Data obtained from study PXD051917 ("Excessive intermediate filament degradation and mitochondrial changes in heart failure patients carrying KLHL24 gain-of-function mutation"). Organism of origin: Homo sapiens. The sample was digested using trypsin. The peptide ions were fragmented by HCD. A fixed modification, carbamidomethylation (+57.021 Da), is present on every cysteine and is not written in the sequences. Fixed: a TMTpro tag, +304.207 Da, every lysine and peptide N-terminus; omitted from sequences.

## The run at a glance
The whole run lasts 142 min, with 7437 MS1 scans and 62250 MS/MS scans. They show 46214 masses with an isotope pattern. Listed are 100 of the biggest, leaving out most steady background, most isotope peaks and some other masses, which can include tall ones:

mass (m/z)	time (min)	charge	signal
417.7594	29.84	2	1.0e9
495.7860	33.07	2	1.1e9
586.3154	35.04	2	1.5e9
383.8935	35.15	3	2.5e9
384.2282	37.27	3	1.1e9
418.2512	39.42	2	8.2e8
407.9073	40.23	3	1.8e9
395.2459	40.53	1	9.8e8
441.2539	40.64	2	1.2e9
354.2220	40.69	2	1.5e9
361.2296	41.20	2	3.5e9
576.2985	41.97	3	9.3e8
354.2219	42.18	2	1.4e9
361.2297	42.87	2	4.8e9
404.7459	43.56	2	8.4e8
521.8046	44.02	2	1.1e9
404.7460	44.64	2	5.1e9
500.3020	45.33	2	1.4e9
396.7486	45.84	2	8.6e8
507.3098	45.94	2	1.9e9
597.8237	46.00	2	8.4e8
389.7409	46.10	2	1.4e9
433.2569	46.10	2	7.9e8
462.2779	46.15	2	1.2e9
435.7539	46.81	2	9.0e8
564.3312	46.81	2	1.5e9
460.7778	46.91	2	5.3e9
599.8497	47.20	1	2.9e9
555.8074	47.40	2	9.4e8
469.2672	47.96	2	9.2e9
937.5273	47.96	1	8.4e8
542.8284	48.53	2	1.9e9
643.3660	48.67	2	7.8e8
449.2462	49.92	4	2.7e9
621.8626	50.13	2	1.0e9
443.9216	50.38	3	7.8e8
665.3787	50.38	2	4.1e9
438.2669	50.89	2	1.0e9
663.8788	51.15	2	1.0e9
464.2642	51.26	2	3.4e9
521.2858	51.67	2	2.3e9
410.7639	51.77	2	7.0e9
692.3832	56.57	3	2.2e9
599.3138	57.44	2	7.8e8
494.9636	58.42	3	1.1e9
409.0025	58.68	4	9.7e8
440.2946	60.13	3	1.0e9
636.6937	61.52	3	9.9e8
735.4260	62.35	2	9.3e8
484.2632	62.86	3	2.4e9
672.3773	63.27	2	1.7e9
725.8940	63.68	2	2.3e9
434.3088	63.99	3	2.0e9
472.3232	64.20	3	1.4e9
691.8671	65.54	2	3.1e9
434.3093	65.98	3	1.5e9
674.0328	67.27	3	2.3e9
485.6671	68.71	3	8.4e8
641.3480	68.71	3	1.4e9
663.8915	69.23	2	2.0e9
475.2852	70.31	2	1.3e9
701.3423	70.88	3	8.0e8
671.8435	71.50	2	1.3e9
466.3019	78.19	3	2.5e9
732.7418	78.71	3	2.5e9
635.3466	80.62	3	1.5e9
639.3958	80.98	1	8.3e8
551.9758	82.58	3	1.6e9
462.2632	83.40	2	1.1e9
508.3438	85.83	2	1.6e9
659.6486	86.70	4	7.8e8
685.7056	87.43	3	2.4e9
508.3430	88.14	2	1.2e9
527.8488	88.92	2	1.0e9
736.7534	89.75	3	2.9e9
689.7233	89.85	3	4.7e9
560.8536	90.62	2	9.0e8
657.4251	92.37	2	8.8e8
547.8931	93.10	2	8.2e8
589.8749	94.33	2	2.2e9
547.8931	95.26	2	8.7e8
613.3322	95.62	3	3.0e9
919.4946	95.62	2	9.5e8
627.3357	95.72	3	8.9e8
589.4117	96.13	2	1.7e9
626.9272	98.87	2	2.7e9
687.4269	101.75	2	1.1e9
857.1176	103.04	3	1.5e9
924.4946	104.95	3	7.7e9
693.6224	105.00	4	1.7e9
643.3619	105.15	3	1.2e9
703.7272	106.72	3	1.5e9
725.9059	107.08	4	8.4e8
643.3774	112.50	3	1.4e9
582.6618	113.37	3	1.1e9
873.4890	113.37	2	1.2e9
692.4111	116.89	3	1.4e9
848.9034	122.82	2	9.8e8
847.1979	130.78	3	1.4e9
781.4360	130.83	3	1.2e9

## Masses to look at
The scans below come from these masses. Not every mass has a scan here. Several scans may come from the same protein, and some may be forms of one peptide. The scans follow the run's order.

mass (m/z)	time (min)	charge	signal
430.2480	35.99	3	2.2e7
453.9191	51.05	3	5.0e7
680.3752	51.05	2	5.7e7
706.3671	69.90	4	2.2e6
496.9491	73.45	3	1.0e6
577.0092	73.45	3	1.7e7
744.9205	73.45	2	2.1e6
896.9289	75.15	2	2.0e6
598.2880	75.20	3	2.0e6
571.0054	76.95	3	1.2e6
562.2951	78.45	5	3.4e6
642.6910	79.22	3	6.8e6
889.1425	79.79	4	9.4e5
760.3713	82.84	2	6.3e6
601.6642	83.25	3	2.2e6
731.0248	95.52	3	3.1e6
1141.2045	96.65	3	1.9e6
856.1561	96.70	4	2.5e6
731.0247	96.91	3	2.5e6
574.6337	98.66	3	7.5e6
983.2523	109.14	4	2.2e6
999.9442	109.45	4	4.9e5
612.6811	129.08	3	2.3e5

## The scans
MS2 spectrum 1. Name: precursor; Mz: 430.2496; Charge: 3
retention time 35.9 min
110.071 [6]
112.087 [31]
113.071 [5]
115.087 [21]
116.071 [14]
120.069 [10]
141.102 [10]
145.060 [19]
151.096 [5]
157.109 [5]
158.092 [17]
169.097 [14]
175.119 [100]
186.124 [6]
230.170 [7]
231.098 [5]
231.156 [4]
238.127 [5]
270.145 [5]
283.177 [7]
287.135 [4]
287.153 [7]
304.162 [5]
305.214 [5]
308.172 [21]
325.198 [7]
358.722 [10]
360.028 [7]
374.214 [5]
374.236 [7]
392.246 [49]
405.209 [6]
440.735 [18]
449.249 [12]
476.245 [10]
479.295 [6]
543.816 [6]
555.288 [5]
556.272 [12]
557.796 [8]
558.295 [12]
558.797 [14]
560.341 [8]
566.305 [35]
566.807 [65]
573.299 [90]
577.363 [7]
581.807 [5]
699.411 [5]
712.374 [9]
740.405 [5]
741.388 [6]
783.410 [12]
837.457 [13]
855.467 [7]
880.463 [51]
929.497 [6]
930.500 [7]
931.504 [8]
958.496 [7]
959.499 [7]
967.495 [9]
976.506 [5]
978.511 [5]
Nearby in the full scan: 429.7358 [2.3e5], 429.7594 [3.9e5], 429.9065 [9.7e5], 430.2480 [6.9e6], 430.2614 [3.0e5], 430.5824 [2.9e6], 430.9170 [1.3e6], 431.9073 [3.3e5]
Putative peptide: SPARPATER
Confidence: 99%
Source protein: Junctophilin-2 (JPH2, Q9BR39)
Assignments:
112.09 imm. R-NH3
141.10 internal PA-CO
157.11 y1-H2O
158.09 y1-NH3
169.10 internal PA
175.12 y1
231.10 internal TE
270.15 internal PAT
287.14 y2-NH3
287.15 y5++
304.16 y2
305.21 cleaved tag
325.20 internal PAR
358.72 b4++
392.25 b1
405.21 y3
440.74 y8-NH3++
449.25 y8++
476.25 y4
555.29 y5-H2O
556.27 y5-NH3
560.34 b3
573.30 y5
699.41 b4-NH3
712.37 y6-NH3
783.41 y7-NH3
880.46 y8-NH3

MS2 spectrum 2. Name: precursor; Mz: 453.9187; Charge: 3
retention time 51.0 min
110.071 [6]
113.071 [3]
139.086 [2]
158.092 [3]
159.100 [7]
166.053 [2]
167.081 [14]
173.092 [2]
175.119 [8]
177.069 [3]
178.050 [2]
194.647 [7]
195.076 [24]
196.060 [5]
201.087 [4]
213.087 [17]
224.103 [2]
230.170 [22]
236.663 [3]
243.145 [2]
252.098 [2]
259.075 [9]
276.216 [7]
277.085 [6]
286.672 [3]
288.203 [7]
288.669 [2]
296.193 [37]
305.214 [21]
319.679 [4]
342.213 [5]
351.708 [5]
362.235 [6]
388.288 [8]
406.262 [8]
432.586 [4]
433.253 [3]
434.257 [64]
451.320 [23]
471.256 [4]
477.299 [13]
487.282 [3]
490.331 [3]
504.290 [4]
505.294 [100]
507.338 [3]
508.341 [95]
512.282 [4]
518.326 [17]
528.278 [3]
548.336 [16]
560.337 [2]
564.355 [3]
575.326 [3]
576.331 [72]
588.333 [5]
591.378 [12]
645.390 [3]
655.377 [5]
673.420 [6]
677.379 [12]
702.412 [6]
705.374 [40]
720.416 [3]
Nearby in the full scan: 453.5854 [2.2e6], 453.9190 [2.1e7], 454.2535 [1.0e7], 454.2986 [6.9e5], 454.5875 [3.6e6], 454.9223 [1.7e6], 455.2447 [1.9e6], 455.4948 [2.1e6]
Putative peptide: EAAEM(+15.99)GK
Confidence: 99%
Source protein: Elongation factor 1-alpha 1 (EEF1A1, P68104) (or a close relative)
Assignments:
173.09 internal AE-CO
201.09 internal AE
259.08 internal EM(+15.99)-H2O
277.09 internal EM(+15.99)
305.21 cleaved tag
319.68 y3-NH3++
406.26 a1
432.59 p-CH4SO+++
434.26 b1
451.32 y1
477.30 a2
487.28 b2-H2O
490.33 y2-H2O
505.29 b2
508.34 y2
548.34 a3
576.33 b3
591.38 y3-CH4SO
655.38 y3
677.38 a4
705.37 b4
720.42 y4-CH4SO

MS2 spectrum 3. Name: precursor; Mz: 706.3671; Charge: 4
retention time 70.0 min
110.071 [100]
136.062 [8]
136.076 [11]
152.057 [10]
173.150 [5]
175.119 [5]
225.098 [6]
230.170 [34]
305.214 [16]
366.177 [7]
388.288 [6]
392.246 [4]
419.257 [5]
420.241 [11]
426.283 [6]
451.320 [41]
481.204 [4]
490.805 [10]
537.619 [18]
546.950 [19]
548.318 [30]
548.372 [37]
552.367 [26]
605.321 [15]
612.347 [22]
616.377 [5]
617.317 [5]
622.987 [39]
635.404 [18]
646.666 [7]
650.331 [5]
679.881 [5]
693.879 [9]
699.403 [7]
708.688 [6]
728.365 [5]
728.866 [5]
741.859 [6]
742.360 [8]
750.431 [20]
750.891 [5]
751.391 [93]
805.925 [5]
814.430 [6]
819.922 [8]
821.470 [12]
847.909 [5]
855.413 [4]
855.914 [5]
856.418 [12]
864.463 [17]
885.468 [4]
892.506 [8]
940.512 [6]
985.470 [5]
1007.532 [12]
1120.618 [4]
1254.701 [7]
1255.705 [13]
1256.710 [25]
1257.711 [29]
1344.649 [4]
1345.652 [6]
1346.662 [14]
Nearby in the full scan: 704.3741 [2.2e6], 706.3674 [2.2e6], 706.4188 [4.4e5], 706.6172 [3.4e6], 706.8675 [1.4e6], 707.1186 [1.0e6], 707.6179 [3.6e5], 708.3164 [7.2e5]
Putative peptide: NKEDQYDHLDAADM(+15.99)TK
Confidence: 99%
Source protein: Heat shock 70 kDa protein 4 (HSPA4, P34932)
Assignments:
110.07 imm. H
136.08 imm. Y
305.21 cleaved tag
366.18 internal DHL
419.26 b1
426.28 b2++
451.32 y1
481.20 internal DHLD
490.81 b3++
546.95 b8+++
548.32 b4++
552.37 y2
612.35 b5++
622.99 b10+++
635.40 y3-CH4SO
646.67 b11+++
693.88 b6++
699.40 y3
708.69 b13+++
750.43 y4-CH4SO
751.39 b7++
814.43 y4
819.92 b8++
821.47 y5-CH4SO
855.41 y12-H2O++
855.91 y12-H2O++ isotope
885.47 y5
892.51 y6-CH4SO
1007.53 y7-CH4SO
1120.62 y8-CH4SO

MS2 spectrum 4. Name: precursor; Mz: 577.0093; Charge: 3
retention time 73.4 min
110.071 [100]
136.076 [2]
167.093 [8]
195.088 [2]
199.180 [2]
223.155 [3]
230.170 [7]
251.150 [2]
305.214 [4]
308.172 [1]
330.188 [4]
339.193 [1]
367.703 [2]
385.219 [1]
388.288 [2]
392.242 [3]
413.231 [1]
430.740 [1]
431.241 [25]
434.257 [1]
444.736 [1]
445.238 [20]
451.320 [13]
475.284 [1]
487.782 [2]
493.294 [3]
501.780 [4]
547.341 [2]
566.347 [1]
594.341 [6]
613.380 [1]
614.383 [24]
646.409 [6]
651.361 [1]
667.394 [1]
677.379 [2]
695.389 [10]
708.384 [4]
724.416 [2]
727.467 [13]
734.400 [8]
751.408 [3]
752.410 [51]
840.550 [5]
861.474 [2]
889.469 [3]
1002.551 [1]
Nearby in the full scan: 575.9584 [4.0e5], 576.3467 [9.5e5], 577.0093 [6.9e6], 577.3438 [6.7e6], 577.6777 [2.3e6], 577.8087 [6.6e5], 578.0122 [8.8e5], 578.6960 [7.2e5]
Putative peptide: STTTGHLIYK
Confidence: 99%
Source protein: Elongation factor 1-alpha 1 (EEF1A1, P68104) (or a close relative)
Assignments:
110.07 imm. H
136.08 imm. Y
167.09 internal GH-CO
195.09 internal GH
223.16 internal HL-CO
251.15 internal HL
305.21 cleaved tag
308.17 internal GHL
392.24 b1
445.24 b6++
451.32 y1
475.28 b2-H2O
493.29 b2
501.78 b7++
566.35 a3
594.34 b3
614.38 y2
667.39 a4
677.38 b4-H2O
695.39 b4
724.42 a5
727.47 y3
734.40 b5-H2O
752.41 b5
840.55 y4
861.47 a6
889.47 b6
1002.55 b7

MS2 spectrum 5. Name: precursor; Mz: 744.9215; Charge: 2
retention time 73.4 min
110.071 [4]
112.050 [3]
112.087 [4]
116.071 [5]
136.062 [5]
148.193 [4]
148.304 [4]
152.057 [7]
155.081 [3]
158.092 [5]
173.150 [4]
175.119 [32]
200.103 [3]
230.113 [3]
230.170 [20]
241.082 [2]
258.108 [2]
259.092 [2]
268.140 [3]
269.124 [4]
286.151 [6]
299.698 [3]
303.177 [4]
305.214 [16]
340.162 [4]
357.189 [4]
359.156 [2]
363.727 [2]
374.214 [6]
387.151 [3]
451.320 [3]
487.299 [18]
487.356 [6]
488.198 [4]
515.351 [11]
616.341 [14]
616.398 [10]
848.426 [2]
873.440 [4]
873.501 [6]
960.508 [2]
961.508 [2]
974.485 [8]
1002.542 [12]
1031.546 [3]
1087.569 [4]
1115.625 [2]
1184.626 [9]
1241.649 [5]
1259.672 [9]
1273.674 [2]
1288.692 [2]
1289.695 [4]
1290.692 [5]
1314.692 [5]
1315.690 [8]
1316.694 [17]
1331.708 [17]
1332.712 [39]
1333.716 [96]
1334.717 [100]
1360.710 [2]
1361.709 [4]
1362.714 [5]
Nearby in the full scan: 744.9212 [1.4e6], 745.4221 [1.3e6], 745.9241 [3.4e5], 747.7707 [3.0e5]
Putative peptide: PLTQEEIAQR
Confidence: 99%
Source protein: Elongation factor-like GTPase 1 (EFL1, Q7Z2Z2)
Assignments:
112.09 imm. R-NH3
158.09 y1-NH3
175.12 y1
286.15 y2-NH3
303.18 y2
305.21 cleaved tag
357.19 y3-NH3
359.16 internal TQE
374.21 y3
387.15 internal QEE
487.30 y4
487.36 a2
488.20 internal TQEE
515.35 b2
616.34 y5
616.40 b3
873.44 y7
873.50 b5
974.49 y8
1002.54 b6
1087.57 y9
1115.63 b7

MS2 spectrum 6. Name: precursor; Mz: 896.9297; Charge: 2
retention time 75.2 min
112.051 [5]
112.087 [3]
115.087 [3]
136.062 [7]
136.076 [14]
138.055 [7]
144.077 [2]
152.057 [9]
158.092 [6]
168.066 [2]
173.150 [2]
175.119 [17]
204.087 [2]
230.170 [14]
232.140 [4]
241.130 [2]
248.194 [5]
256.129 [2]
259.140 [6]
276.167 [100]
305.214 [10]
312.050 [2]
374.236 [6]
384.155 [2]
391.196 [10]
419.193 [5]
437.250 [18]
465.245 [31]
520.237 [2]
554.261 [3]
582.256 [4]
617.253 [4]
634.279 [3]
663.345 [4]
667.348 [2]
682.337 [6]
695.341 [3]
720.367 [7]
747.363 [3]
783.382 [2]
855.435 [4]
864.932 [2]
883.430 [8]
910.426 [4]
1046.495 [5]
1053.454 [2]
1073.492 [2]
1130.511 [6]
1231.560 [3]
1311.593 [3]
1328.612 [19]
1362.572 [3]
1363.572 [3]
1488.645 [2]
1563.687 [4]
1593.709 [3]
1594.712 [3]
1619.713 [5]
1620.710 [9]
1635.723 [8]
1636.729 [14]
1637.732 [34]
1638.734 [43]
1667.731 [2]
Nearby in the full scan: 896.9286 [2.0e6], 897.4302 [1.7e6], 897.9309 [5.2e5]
Putative peptide: CPTGYYLNEDTR
Confidence: 99%
Source protein: Fibrillin-1 (FBN1, P35555)
Assignments:
112.09 imm. R-NH3
136.08 imm. Y
158.09 y1-NH3
175.12 y1
256.13 internal PTG
259.14 y2-NH3
276.17 y2
305.21 cleaved tag
384.16 internal GYY
391.20 y3
419.19 internal PTGY
437.25 a1
465.25 b1
520.24 y4
554.26 internal YYLN
582.26 internal PTGYY
617.25 y5-NH3
634.28 y5
663.35 b3
695.34 internal PTGYYL
720.37 b4
747.36 y6
855.44 a5
883.43 b5
910.43 y7
1046.50 b6
1073.49 y8
1130.51 y9
1231.56 y10
1311.59 y11-NH3
1328.61 y11

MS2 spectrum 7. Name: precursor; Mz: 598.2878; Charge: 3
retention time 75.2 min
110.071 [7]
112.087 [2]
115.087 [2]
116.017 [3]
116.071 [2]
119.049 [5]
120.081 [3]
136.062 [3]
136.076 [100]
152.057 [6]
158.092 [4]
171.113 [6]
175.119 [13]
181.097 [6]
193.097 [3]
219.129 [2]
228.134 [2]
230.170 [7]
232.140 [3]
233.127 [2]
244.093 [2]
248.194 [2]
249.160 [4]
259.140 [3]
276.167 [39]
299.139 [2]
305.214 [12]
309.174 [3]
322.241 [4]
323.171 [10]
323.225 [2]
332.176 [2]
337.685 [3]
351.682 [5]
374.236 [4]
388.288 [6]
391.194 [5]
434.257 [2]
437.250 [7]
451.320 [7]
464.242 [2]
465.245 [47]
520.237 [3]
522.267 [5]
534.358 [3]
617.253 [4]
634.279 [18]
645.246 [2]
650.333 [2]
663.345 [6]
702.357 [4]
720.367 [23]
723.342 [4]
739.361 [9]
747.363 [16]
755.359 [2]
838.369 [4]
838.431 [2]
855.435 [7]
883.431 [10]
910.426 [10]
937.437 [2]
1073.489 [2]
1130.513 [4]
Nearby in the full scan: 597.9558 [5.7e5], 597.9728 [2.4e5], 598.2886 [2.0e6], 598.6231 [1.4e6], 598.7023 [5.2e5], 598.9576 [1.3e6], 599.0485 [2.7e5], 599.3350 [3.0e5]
The same neutral mass as scan 6, in a different charge state and at about the same time. The peaks in common include scan 6's y2, y3, y4, y5, y6, y7, y8 and y9.
Putative peptide: CPTGYYLNEDTR
Confidence: 99%
Source protein: Fibrillin-1 (FBN1, P35555)
Assignments:
112.09 imm. R-NH3
136.08 imm. Y
158.09 y1-NH3
175.12 y1
228.13 internal LN
244.09 internal NE
259.14 y2-NH3
276.17 y2
305.21 cleaved tag
391.19 y3
437.25 a1
465.25 b1
520.24 y4
617.25 y5-NH3
634.28 y5
663.35 b3
702.36 b4-H2O
720.37 b4
747.36 y6
855.44 a5
883.43 b5
910.43 y7
1073.49 y8
1130.51 y9

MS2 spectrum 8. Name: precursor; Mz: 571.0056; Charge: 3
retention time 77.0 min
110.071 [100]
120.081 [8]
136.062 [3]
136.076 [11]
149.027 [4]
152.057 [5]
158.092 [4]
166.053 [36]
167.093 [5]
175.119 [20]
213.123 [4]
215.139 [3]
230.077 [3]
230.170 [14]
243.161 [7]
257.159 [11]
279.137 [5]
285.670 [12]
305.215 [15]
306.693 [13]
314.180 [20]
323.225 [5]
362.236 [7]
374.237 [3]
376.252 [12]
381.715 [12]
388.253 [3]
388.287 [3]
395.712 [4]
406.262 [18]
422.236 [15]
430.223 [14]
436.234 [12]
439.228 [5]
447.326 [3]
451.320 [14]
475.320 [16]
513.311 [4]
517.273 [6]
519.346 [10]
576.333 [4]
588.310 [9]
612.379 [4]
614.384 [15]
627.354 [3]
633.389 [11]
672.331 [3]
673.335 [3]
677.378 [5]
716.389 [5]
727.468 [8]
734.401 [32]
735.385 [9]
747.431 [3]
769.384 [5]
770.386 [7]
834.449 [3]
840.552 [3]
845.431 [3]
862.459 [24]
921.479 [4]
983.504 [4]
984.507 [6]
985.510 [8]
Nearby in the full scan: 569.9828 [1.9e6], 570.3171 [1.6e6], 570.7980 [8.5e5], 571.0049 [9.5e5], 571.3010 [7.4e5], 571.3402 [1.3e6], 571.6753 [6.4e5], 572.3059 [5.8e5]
Putative peptide: S(-18.01)TTTGHLIYK
Confidence: 35%
Not ruled out: STTT(-18.01)GHLIYK (20%); ST(-18.01)TTGHLIYK (15%); STT(-18.01)TGHLIYK (15%)
These differ only in where the modification sits.
Source protein: Elongation factor 1-alpha 1 (EEF1A1, P68104) (or a close relative)
Assignments (first sequence):
110.07 imm. H
136.08 imm. Y
305.22 cleaved tag
374.24 b1
436.23 b6++
451.32 y1
576.33 b3
614.38 y2
677.38 b4
716.39 b5-H2O
727.47 y3
734.40 b5
840.55 y4

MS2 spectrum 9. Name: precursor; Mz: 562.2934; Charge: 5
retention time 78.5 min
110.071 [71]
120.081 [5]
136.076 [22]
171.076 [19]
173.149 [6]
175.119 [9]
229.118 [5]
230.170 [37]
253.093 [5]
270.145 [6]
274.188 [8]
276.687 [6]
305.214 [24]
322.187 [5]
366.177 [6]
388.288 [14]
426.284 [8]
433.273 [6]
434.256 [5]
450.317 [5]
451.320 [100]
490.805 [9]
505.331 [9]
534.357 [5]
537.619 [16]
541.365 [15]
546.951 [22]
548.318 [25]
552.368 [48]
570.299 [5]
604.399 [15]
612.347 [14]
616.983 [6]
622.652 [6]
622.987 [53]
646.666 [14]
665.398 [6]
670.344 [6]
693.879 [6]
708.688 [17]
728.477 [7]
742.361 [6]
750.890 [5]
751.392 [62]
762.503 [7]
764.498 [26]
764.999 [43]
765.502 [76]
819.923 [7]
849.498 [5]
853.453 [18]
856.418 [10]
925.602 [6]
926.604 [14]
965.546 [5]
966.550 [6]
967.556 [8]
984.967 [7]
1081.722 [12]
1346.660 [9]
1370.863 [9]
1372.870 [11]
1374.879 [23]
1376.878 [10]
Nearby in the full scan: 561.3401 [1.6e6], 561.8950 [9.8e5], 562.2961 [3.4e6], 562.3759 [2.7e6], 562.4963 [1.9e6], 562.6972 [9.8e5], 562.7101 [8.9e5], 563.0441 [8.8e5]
Putative peptide: NKEDQYDHLDAADMTK with an M+1 precursor
Confidence: 90%
Source protein: Heat shock 70 kDa protein 4 (HSPA4, P34932)
Assignments:
110.07 imm. H
136.08 imm. Y
229.12 internal LD
253.09 internal DH
276.69 y2++
305.21 cleaved tag
366.18 y13^5
426.28 b2++
451.32 y1
490.81 b3++
534.36 y2-H2O
546.95 b8+++
548.32 b4++
552.37 y2
612.35 b5++
622.99 b10+++
646.67 b11+++
665.40 y3-H2O
670.34 b12+++
693.88 b6++
708.69 b13+++
751.39 b7++
819.92 b8++
856.42 y12++

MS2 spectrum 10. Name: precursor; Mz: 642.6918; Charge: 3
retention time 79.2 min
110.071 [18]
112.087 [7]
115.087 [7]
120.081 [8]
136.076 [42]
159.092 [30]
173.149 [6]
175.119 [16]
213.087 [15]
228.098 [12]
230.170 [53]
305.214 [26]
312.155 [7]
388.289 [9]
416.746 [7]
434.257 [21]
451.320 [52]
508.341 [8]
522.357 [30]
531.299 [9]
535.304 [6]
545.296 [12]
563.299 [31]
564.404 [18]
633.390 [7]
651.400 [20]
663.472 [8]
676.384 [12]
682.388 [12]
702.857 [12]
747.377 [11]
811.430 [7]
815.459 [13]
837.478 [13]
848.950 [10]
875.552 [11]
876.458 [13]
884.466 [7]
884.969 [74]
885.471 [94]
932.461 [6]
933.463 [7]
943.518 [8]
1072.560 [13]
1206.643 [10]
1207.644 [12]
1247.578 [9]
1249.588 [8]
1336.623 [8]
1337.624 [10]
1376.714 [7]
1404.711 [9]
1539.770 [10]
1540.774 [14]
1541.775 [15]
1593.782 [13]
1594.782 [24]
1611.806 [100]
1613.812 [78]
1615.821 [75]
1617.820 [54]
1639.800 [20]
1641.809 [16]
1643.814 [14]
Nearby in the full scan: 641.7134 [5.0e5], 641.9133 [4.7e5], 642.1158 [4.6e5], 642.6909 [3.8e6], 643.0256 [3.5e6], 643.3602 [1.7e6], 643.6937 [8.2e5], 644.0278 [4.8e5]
Putative peptide: EELRQEWEAK
Confidence: 99%
Source protein: Protein FAM50A (FAM50A, Q14320)
Assignments:
112.09 imm. R-NH3
159.09 imm. W
305.21 cleaved tag
416.75 b4++
434.26 b1
451.32 y1
522.36 y2
535.30 a2
545.30 b6++
563.30 b2
633.39 y3-H2O
651.40 y3
676.38 b3
682.39 y8++
702.86 b8++
815.46 b4-NH3
837.48 y4
943.52 b5-NH3
1072.56 b6-NH3
1376.71 a8
1404.71 b8

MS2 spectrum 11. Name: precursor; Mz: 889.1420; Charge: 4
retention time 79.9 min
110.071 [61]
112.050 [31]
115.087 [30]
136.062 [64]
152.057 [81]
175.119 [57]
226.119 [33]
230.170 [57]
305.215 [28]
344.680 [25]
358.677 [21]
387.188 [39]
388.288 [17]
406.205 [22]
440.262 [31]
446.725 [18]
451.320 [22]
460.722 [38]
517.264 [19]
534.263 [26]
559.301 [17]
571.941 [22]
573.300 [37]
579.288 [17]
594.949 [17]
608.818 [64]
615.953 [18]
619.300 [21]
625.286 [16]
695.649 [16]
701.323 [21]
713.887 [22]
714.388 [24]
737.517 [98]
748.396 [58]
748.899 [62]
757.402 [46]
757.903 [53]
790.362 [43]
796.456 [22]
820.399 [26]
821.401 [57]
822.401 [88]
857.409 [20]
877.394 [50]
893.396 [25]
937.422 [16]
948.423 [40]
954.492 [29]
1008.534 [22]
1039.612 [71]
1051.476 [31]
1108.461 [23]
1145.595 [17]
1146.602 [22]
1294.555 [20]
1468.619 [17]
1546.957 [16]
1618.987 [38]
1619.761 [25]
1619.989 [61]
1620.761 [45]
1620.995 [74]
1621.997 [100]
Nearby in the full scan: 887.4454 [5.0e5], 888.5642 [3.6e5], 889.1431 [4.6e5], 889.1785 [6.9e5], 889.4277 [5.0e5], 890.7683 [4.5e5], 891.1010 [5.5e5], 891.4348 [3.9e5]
Putative peptide: CNHGFILSHNNDCIDVDECASGNGNLCR with an M+1 precursor
Confidence: 99%
Source protein: Fibrillin-1 (FBN1, P35555)
Assignments:
110.07 imm. H
175.12 y1
305.22 cleaved tag
358.68 b3++
387.19 b4++
460.72 b5++
517.26 b6++
571.94 b12+++
579.29 b2
619.30 y5
625.29 b13+++
701.32 b15+++
790.36 y7
857.41 b12++
877.39 y8
937.42 b13++
948.42 y9
1051.48 b15++
1108.46 y10
1146.60 b7
1294.56 b19-NH3++

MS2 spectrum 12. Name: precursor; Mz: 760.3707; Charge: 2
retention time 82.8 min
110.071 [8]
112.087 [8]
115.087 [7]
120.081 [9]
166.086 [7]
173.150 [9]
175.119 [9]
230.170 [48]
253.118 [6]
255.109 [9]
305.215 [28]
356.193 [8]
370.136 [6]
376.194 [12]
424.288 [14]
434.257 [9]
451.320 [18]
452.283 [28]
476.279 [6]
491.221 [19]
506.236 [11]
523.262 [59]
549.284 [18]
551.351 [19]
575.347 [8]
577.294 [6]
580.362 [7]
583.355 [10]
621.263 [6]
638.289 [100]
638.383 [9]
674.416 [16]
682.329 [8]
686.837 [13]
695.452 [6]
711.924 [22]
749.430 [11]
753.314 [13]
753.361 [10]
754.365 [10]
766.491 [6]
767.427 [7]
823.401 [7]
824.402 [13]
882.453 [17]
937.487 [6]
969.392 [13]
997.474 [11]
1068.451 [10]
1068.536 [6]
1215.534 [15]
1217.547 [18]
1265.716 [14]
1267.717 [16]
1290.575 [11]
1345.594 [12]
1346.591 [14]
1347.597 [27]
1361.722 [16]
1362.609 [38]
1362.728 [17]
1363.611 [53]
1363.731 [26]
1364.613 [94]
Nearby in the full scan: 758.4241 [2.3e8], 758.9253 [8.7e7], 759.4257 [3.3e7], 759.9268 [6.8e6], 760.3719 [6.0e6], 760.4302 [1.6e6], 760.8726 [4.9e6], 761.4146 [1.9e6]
Putative peptide: FVSEDDRNSF
Confidence: 99%
Source protein: Heat shock 70 kDa protein 4 (HSPA4, P34932)
Assignments:
112.09 imm. R-NH3
120.08 imm. F
166.09 y1
253.12 y2
305.22 cleaved tag
424.29 a1
452.28 b1
506.24 y4-NH3
523.26 y4
551.35 b2
577.29 b7++
621.26 y5-NH3
638.29 y5
638.38 b3
753.31 y6
767.43 b4
882.45 b5
969.39 y8
997.47 b6
1068.45 y9

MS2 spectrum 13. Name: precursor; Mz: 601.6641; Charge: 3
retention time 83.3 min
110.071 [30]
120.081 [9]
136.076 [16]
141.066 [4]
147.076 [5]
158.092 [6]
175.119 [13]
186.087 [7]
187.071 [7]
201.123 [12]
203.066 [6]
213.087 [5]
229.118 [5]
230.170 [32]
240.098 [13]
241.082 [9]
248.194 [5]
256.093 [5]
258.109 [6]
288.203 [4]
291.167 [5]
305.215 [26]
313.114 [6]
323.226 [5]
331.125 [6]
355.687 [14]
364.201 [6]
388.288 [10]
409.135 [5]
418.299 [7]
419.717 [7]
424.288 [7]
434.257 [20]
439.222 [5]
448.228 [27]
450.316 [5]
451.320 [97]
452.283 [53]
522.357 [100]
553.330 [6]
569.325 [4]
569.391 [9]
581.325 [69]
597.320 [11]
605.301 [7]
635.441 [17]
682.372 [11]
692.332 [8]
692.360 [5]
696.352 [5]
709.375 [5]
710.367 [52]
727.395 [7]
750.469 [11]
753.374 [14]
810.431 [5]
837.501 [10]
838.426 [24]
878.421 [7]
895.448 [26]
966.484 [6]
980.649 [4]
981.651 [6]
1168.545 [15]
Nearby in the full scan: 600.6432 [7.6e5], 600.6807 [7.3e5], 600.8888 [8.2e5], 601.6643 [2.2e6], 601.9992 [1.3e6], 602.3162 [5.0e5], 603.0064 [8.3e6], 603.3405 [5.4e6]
Putative peptide: FEEQGASDLAK
Confidence: 99%
Source protein: Elongation factor-like GTPase 1 (EFL1, Q7Z2Z2)
Assignments:
120.08 imm. F
158.09 internal QG-CO
186.09 internal QG
201.12 internal DL-CO
203.07 internal SD
229.12 internal DL
240.10 internal EQ-H2O
258.11 internal EQ
305.22 cleaved tag
331.13 internal GASD
424.29 a1
451.32 y1
452.28 b1
522.36 y2
553.33 a2
581.33 b2
635.44 y3
682.37 a3
692.36 b3-H2O
710.37 b3
750.47 y4
810.43 a4
837.50 y5
838.43 b4
878.42 b5-NH3
895.45 b5
966.48 b6
1168.55 b8

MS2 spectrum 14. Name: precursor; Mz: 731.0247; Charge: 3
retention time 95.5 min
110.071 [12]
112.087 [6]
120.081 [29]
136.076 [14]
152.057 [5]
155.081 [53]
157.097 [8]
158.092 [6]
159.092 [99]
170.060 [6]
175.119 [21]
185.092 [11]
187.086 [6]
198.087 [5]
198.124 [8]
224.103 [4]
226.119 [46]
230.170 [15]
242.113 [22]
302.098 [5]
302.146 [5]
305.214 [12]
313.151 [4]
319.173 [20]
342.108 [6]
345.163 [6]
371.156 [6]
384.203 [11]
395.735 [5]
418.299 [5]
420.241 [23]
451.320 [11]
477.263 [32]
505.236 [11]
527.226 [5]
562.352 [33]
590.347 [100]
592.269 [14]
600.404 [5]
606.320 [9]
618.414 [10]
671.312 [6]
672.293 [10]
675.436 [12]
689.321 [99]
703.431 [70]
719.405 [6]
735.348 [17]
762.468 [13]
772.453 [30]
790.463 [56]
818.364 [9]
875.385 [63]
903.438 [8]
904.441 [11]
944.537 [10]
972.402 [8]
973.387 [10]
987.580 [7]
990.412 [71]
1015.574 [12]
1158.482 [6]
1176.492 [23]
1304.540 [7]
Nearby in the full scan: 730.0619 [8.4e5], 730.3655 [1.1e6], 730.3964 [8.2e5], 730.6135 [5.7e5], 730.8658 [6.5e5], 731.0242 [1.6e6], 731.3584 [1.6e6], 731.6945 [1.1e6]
Putative peptide: DGLLSPGAWN(+0.98)GEPSGEGSR
Confidence: 99%
Source protein: Junctophilin-2 (JPH2, Q9BR39)
Assignments:
112.09 imm. R-NH3
155.08 internal PG
157.10 internal SP-CO
158.09 y1-NH3
159.09 imm. W
175.12 y1
185.09 internal SP
224.10 internal SPG-H2O
226.12 internal PGA
242.11 internal SPG
302.10 internal N(+0.98)GE
302.15 y3-NH3
305.21 cleaved tag
313.15 internal SPGA
319.17 y3
345.16 y7++
371.16 internal GEPS
420.24 b1
477.26 b2
505.24 y5
527.23 internal PGAWN(+0.98)
562.35 a3
590.35 b3
592.27 y6
671.31 y7-H2O
672.29 y7-NH3
675.44 a4
689.32 y7
703.43 b4
762.47 a5
772.45 b5-H2O
790.46 b5
818.36 y8
875.39 y9
944.54 b7
972.40 y10-H2O
973.39 y10-NH3
987.58 a8
990.41 y10
1015.57 b8
1158.48 y11-H2O
1176.49 y11
1304.54 y13

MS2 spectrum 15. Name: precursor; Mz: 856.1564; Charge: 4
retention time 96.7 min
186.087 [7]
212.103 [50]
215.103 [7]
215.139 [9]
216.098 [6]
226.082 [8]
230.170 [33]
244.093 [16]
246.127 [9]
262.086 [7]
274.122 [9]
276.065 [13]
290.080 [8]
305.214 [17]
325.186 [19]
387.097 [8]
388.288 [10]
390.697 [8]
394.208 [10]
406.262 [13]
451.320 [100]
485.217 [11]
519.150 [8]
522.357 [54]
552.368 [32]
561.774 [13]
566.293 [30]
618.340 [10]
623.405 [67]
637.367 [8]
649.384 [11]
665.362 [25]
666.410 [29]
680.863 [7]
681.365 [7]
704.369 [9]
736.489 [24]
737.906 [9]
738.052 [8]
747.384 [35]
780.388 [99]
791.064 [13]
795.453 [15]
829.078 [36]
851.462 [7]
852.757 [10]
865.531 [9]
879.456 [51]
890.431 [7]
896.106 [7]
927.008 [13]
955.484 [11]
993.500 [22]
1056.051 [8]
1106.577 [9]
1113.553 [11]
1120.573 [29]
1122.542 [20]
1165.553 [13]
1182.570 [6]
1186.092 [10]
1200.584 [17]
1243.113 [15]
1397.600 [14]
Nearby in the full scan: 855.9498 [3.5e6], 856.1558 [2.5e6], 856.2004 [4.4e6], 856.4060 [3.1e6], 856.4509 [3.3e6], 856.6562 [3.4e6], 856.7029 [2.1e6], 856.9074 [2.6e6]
Putative peptide: TCVDVNECDLNPNICLSGTCENTK
Confidence: 99%
Source protein: Fibrillin-1 (FBN1, P35555)
Assignments:
212.10 internal NP
215.10 internal VD
216.10 internal NT
226.08 internal NE-H2O
244.09 internal NE
246.13 internal IC-CO
262.09 internal TC
274.12 internal IC
276.07 internal CD
290.08 internal EC
305.21 cleaved tag
325.19 internal LNP
406.26 b1
451.32 y1
485.22 internal PNIC
519.15 internal NECD
552.37 y2
566.29 b2
637.37 a3
649.38 y3-NH3
665.36 b3
666.41 y3
780.39 b4
795.45 y4
851.46 a5
879.46 b5
890.43 y13-H2O++
955.48 y5
993.50 b6
1113.55 y7
1122.54 b7
1182.57 y8-H2O
1200.58 y8
1397.60 b9

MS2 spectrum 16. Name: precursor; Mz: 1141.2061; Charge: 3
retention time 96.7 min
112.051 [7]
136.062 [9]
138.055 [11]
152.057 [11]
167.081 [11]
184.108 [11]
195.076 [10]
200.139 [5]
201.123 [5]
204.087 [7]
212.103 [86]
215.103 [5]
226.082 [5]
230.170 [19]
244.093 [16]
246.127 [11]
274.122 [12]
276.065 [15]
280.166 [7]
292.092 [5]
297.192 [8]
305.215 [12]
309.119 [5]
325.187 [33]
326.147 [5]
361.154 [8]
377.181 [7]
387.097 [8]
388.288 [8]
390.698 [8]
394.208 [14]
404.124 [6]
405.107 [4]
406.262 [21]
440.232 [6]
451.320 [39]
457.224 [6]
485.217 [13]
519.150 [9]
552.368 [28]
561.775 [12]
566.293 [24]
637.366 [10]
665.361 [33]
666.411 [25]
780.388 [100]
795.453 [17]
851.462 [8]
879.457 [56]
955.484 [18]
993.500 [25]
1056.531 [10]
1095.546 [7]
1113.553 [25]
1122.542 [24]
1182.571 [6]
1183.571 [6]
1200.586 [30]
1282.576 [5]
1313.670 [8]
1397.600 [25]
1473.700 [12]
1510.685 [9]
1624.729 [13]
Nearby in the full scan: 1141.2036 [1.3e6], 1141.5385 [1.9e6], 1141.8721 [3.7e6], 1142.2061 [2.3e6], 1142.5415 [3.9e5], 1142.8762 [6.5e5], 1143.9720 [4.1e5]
The same neutral mass as scan 15, at another charge and at about the same time. Shared peaks include that scan's b9, y1, y2, y3, y4, y5, y7 and y8.
Putative peptide: TCVDVNECDLNPNICLSGTCENTK
Confidence: 99%
Source protein: Fibrillin-1 (FBN1, P35555)
Assignments:
184.11 internal NP-CO
201.12 internal LS
212.10 internal NP
215.10 internal VD
226.08 internal NE-H2O
244.09 internal NE
246.13 internal IC-CO
274.12 internal IC
276.07 internal CD
305.22 cleaved tag
325.19 internal LNP
326.15 internal NPN
361.15 internal CLS
387.10 internal ECD-H2O
404.12 internal NEC
405.11 internal ECD
406.26 b1
451.32 y1
485.22 internal PNIC
519.15 internal NECD
552.37 y2
566.29 b2
637.37 a3
665.36 b3
666.41 y3
780.39 b4
795.45 y4
851.46 a5
879.46 b5
955.48 y5
993.50 b6
1056.53 y6
1095.55 y7-H2O
1113.55 y7
1122.54 b7
1182.57 y8-H2O
1183.57 y8-H2O isotope
1200.59 y8
1282.58 b8
1313.67 y9
1397.60 b9
1473.70 y10
1510.69 b10
1624.73 b11

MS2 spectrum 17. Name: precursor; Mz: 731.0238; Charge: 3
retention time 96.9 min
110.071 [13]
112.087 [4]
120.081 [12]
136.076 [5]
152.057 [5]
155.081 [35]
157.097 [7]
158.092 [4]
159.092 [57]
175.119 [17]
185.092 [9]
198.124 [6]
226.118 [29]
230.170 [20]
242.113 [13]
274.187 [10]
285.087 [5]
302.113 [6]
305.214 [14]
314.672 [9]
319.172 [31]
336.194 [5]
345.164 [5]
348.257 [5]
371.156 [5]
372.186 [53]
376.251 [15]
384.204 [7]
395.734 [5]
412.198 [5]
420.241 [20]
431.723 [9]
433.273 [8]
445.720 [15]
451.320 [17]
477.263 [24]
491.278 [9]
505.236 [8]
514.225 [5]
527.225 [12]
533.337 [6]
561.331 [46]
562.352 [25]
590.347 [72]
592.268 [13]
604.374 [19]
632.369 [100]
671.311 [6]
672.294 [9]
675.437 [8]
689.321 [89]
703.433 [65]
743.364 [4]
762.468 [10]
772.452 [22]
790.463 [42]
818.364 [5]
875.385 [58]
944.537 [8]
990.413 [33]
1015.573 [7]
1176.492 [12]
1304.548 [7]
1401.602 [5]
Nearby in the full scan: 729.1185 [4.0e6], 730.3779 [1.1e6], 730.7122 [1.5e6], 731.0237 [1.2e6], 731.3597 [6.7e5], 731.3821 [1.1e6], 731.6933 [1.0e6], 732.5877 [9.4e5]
Same precursor as scan 14. Recurring here: scan 14's y6, y7, y7++, y8, y9, y10, y11 and y13.
Putative peptide: DGLLSPGAWN(+0.98)GEPSGEGSR
Confidence: 99%
Source protein: Junctophilin-2 (JPH2, Q9BR39)
Assignments:
112.09 imm. R-NH3
155.08 internal PG
157.10 internal SP-CO
158.09 y1-NH3
159.09 imm. W
175.12 y1
185.09 internal SP
226.12 internal PGA
242.11 internal SPG
302.11 internal WN(+0.98)
305.21 cleaved tag
319.17 y3
345.16 y7++
371.16 internal GEPS
412.20 internal PGAW
420.24 b1
477.26 b2
505.24 y5
527.23 internal PGAWN(+0.98)
562.35 a3
590.35 b3
592.27 y6
671.31 y7-H2O
672.29 y7-NH3
675.44 a4
689.32 y7
703.43 b4
762.47 a5
772.45 b5-H2O
790.46 b5
818.36 y8
875.39 y9
944.54 b7
990.41 y10
1015.57 b8
1176.49 y11
1304.55 y13
1401.60 y14

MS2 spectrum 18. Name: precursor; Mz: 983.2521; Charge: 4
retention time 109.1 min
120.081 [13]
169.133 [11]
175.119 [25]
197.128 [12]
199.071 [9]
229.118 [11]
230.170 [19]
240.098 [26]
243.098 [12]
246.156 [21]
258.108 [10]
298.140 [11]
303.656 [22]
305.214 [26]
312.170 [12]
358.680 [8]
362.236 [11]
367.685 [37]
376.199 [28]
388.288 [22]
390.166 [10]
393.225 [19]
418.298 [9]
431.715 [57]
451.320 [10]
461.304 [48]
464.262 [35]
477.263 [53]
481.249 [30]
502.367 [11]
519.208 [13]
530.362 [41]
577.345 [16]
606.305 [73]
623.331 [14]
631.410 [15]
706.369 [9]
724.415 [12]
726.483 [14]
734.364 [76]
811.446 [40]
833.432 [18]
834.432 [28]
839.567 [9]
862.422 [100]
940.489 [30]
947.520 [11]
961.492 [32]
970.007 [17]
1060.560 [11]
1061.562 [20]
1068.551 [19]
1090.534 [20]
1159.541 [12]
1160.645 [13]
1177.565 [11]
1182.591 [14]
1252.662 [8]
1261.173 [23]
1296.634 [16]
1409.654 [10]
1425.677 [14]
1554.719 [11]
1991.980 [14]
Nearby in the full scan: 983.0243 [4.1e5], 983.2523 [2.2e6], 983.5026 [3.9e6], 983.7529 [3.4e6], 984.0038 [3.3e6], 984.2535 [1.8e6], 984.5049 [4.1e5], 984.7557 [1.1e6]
Putative peptide: GDEQQVESMTPKPVLQEENNQESFIAFAR
Confidence: 99%
Source protein: Elongation factor-like GTPase 1 (EFL1, Q7Z2Z2)
Assignments:
120.08 imm. F
169.13 internal PV-CO
175.12 y1
197.13 internal PV
229.12 internal VE
240.10 internal EQ-H2O
246.16 y2
258.11 internal EQ
305.21 cleaved tag
362.24 b1
376.20 y3-NH3
393.23 y3
464.26 y4
477.26 b2
502.37 internal PK-CO
530.36 internal PK
577.35 y5
606.31 b3
631.41 internal TPK
706.37 a4
724.42 y6
726.48 internal PKPV
734.36 b4
811.45 y7
834.43 a5
839.57 internal PKPVL
862.42 b5
940.49 y8
961.49 b6
970.01 b12++
1068.55 y9
1090.53 b7
1177.57 b8
1182.59 y10
1252.66 y19-NH3++
1261.17 y19++
1296.63 y11
1409.65 b10
1425.68 y12
1554.72 y13
1991.98 y17

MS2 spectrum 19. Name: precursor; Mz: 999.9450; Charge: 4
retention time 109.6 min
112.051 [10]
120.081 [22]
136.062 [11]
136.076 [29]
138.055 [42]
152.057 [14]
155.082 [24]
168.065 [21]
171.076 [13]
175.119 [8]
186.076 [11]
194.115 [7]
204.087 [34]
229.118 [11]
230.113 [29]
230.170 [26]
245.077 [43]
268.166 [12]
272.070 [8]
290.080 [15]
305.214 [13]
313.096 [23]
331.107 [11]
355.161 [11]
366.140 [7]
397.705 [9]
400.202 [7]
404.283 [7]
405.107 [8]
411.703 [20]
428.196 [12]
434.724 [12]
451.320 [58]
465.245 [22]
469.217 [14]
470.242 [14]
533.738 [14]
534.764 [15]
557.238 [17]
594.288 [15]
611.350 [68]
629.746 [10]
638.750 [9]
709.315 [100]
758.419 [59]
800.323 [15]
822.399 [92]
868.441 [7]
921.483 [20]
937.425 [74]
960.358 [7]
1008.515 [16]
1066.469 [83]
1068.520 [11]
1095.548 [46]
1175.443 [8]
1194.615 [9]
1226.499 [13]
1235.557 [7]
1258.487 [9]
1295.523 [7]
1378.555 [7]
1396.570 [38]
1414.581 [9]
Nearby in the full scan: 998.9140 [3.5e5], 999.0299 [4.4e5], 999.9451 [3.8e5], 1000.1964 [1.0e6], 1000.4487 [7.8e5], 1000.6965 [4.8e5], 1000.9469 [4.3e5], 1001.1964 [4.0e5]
Putative peptide: CEDIDECSTIPGICEGGECTNTVSSYFCK
Confidence: 99%
Source protein: Fibrillin-1 (FBN1, P35555)
Assignments:
120.08 imm. F
136.08 imm. Y
155.08 internal PG
229.12 internal DI
245.08 internal ED
268.17 internal IPG
272.07 internal EC-H2O
290.08 internal EC
305.21 cleaved tag
405.11 internal DEC
428.20 internal PGIC
451.32 y1
465.25 b1
557.24 internal PGICE
594.29 b2
611.35 y2
709.32 b3
758.42 y3
822.40 b4
921.48 y4
937.43 b5
1008.52 y5
1066.47 b6
1095.55 y6
1194.62 y7
1226.50 b7
1235.56 y19++
1295.52 b8-H2O
1396.57 b9-H2O
1414.58 b9

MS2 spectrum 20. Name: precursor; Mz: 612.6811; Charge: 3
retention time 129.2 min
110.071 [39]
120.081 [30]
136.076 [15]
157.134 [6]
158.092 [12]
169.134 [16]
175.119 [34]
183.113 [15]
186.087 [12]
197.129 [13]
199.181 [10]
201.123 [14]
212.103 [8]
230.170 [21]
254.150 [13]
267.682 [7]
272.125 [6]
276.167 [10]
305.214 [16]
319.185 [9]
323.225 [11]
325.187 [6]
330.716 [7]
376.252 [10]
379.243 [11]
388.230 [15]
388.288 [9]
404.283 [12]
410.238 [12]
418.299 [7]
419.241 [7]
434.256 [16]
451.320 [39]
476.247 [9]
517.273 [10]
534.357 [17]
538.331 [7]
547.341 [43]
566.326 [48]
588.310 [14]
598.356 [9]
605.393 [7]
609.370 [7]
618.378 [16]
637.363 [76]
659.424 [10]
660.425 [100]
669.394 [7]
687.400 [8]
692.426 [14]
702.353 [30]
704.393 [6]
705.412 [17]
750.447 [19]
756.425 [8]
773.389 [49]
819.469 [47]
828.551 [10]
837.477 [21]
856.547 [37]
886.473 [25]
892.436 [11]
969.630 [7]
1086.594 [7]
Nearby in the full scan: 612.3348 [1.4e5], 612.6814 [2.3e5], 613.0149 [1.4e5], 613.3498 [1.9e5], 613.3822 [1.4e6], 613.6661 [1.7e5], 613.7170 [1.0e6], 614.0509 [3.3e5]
Putative peptide: GGFALSLLANAEAAAR
Confidence: 99%
Source protein: Junctophilin-2 (JPH2, Q9BR39)
Assignments:
120.08 imm. F
158.09 y1-NH3
175.12 y1
272.13 internal AEA
305.21 cleaved tag
388.23 y4
517.27 y5
538.33 a3
566.33 b3
588.31 y6
609.37 a4
637.36 b4
702.35 y7
750.45 b5
773.39 y8
819.47 b6-H2O
837.48 b6
886.47 y9
1086.59 y11
Probably co-isolated: ELLPVLISAM(+15.99)K (3+, m/z 613.38): y1 451.32, b2 547.34, y2 598.36, b3 660.43, y3 669.39, y4 756.43, b5 856.55, b6 969.63

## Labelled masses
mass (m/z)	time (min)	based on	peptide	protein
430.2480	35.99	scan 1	SPARPATER	JPH2
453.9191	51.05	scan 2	EAAEM(+15.99)GK	EEF1A1 (or a close relative)
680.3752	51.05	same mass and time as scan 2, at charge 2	EAAEM(+15.99)GK	EEF1A1 (or a close relative)
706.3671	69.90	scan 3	NKEDQYDHLDAADM(+15.99)TK	HSPA4
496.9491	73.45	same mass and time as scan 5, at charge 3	PLTQEEIAQR	EFL1
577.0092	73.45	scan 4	STTTGHLIYK	EEF1A1 (or a close relative)
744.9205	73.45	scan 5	PLTQEEIAQR	EFL1
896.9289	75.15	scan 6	CPTGYYLNEDTR	FBN1
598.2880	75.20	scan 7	CPTGYYLNEDTR	FBN1
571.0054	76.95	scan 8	S(-18.01)TTTGHLIYK (site uncertain)	EEF1A1 (or a close relative)
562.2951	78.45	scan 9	NKEDQYDHLDAADMTK with an M+1 precursor	HSPA4
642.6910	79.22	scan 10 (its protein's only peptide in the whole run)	EELRQEWEAK	FAM50A (rests on one peptide)
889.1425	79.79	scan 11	CNHGFILSHNNDCIDVDECASGNGNLCR with an M+1 precursor	FBN1
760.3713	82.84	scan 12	FVSEDDRNSF	HSPA4
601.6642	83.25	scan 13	FEEQGASDLAK	EFL1
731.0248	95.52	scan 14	DGLLSPGAWN(+0.98)GEPSGEGSR	JPH2
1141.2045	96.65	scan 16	TCVDVNECDLNPNICLSGTCENTK	FBN1
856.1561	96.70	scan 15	TCVDVNECDLNPNICLSGTCENTK	FBN1
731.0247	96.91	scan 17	DGLLSPGAWN(+0.98)GEPSGEGSR	JPH2
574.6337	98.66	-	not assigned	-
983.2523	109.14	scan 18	GDEQQVESMTPKPVLQEENNQESFIAFAR	EFL1
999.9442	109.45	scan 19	CEDIDECSTIPGICEGGECTNTVSSYFCK	FBN1
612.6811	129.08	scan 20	GGFALSLLANAEAAAR	JPH2

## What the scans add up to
- Scans 1, 14, 17 and 20: 3 peptides of Junctophilin-2 (JPH2, Q9BR39). These scans cover residues 198-213, 504-522 and 534-542 of its 696 residues.
- Scans 2, 4 and 8: 2 peptides of Elongation factor 1-alpha 1 (EEF1A1, P68104). These scans cover residues 21-30 and 45-51 of its 462 residues. Each could also come from a close relative.
- Scans 3, 9 and 12: 2 peptides of Heat shock 70 kDa protein 4 (HSPA4, P34932). These scans cover residues 639-648 and 718-733 of its 840 residues.
- Scans 5, 13 and 18: 3 peptides of Elongation factor-like GTPase 1 (EFL1, Q7Z2Z2). These scans cover residues 432-441, 482-510 and 902-912 of its 1120 residues.
- Scans 6, 7, 11, 15, 16 and 19: 4 peptides of Fibrillin-1 (FBN1, P35555). These scans cover residues 286-314, 1277-1300, 1633-1644 and 1916-1943 of its 2871 residues.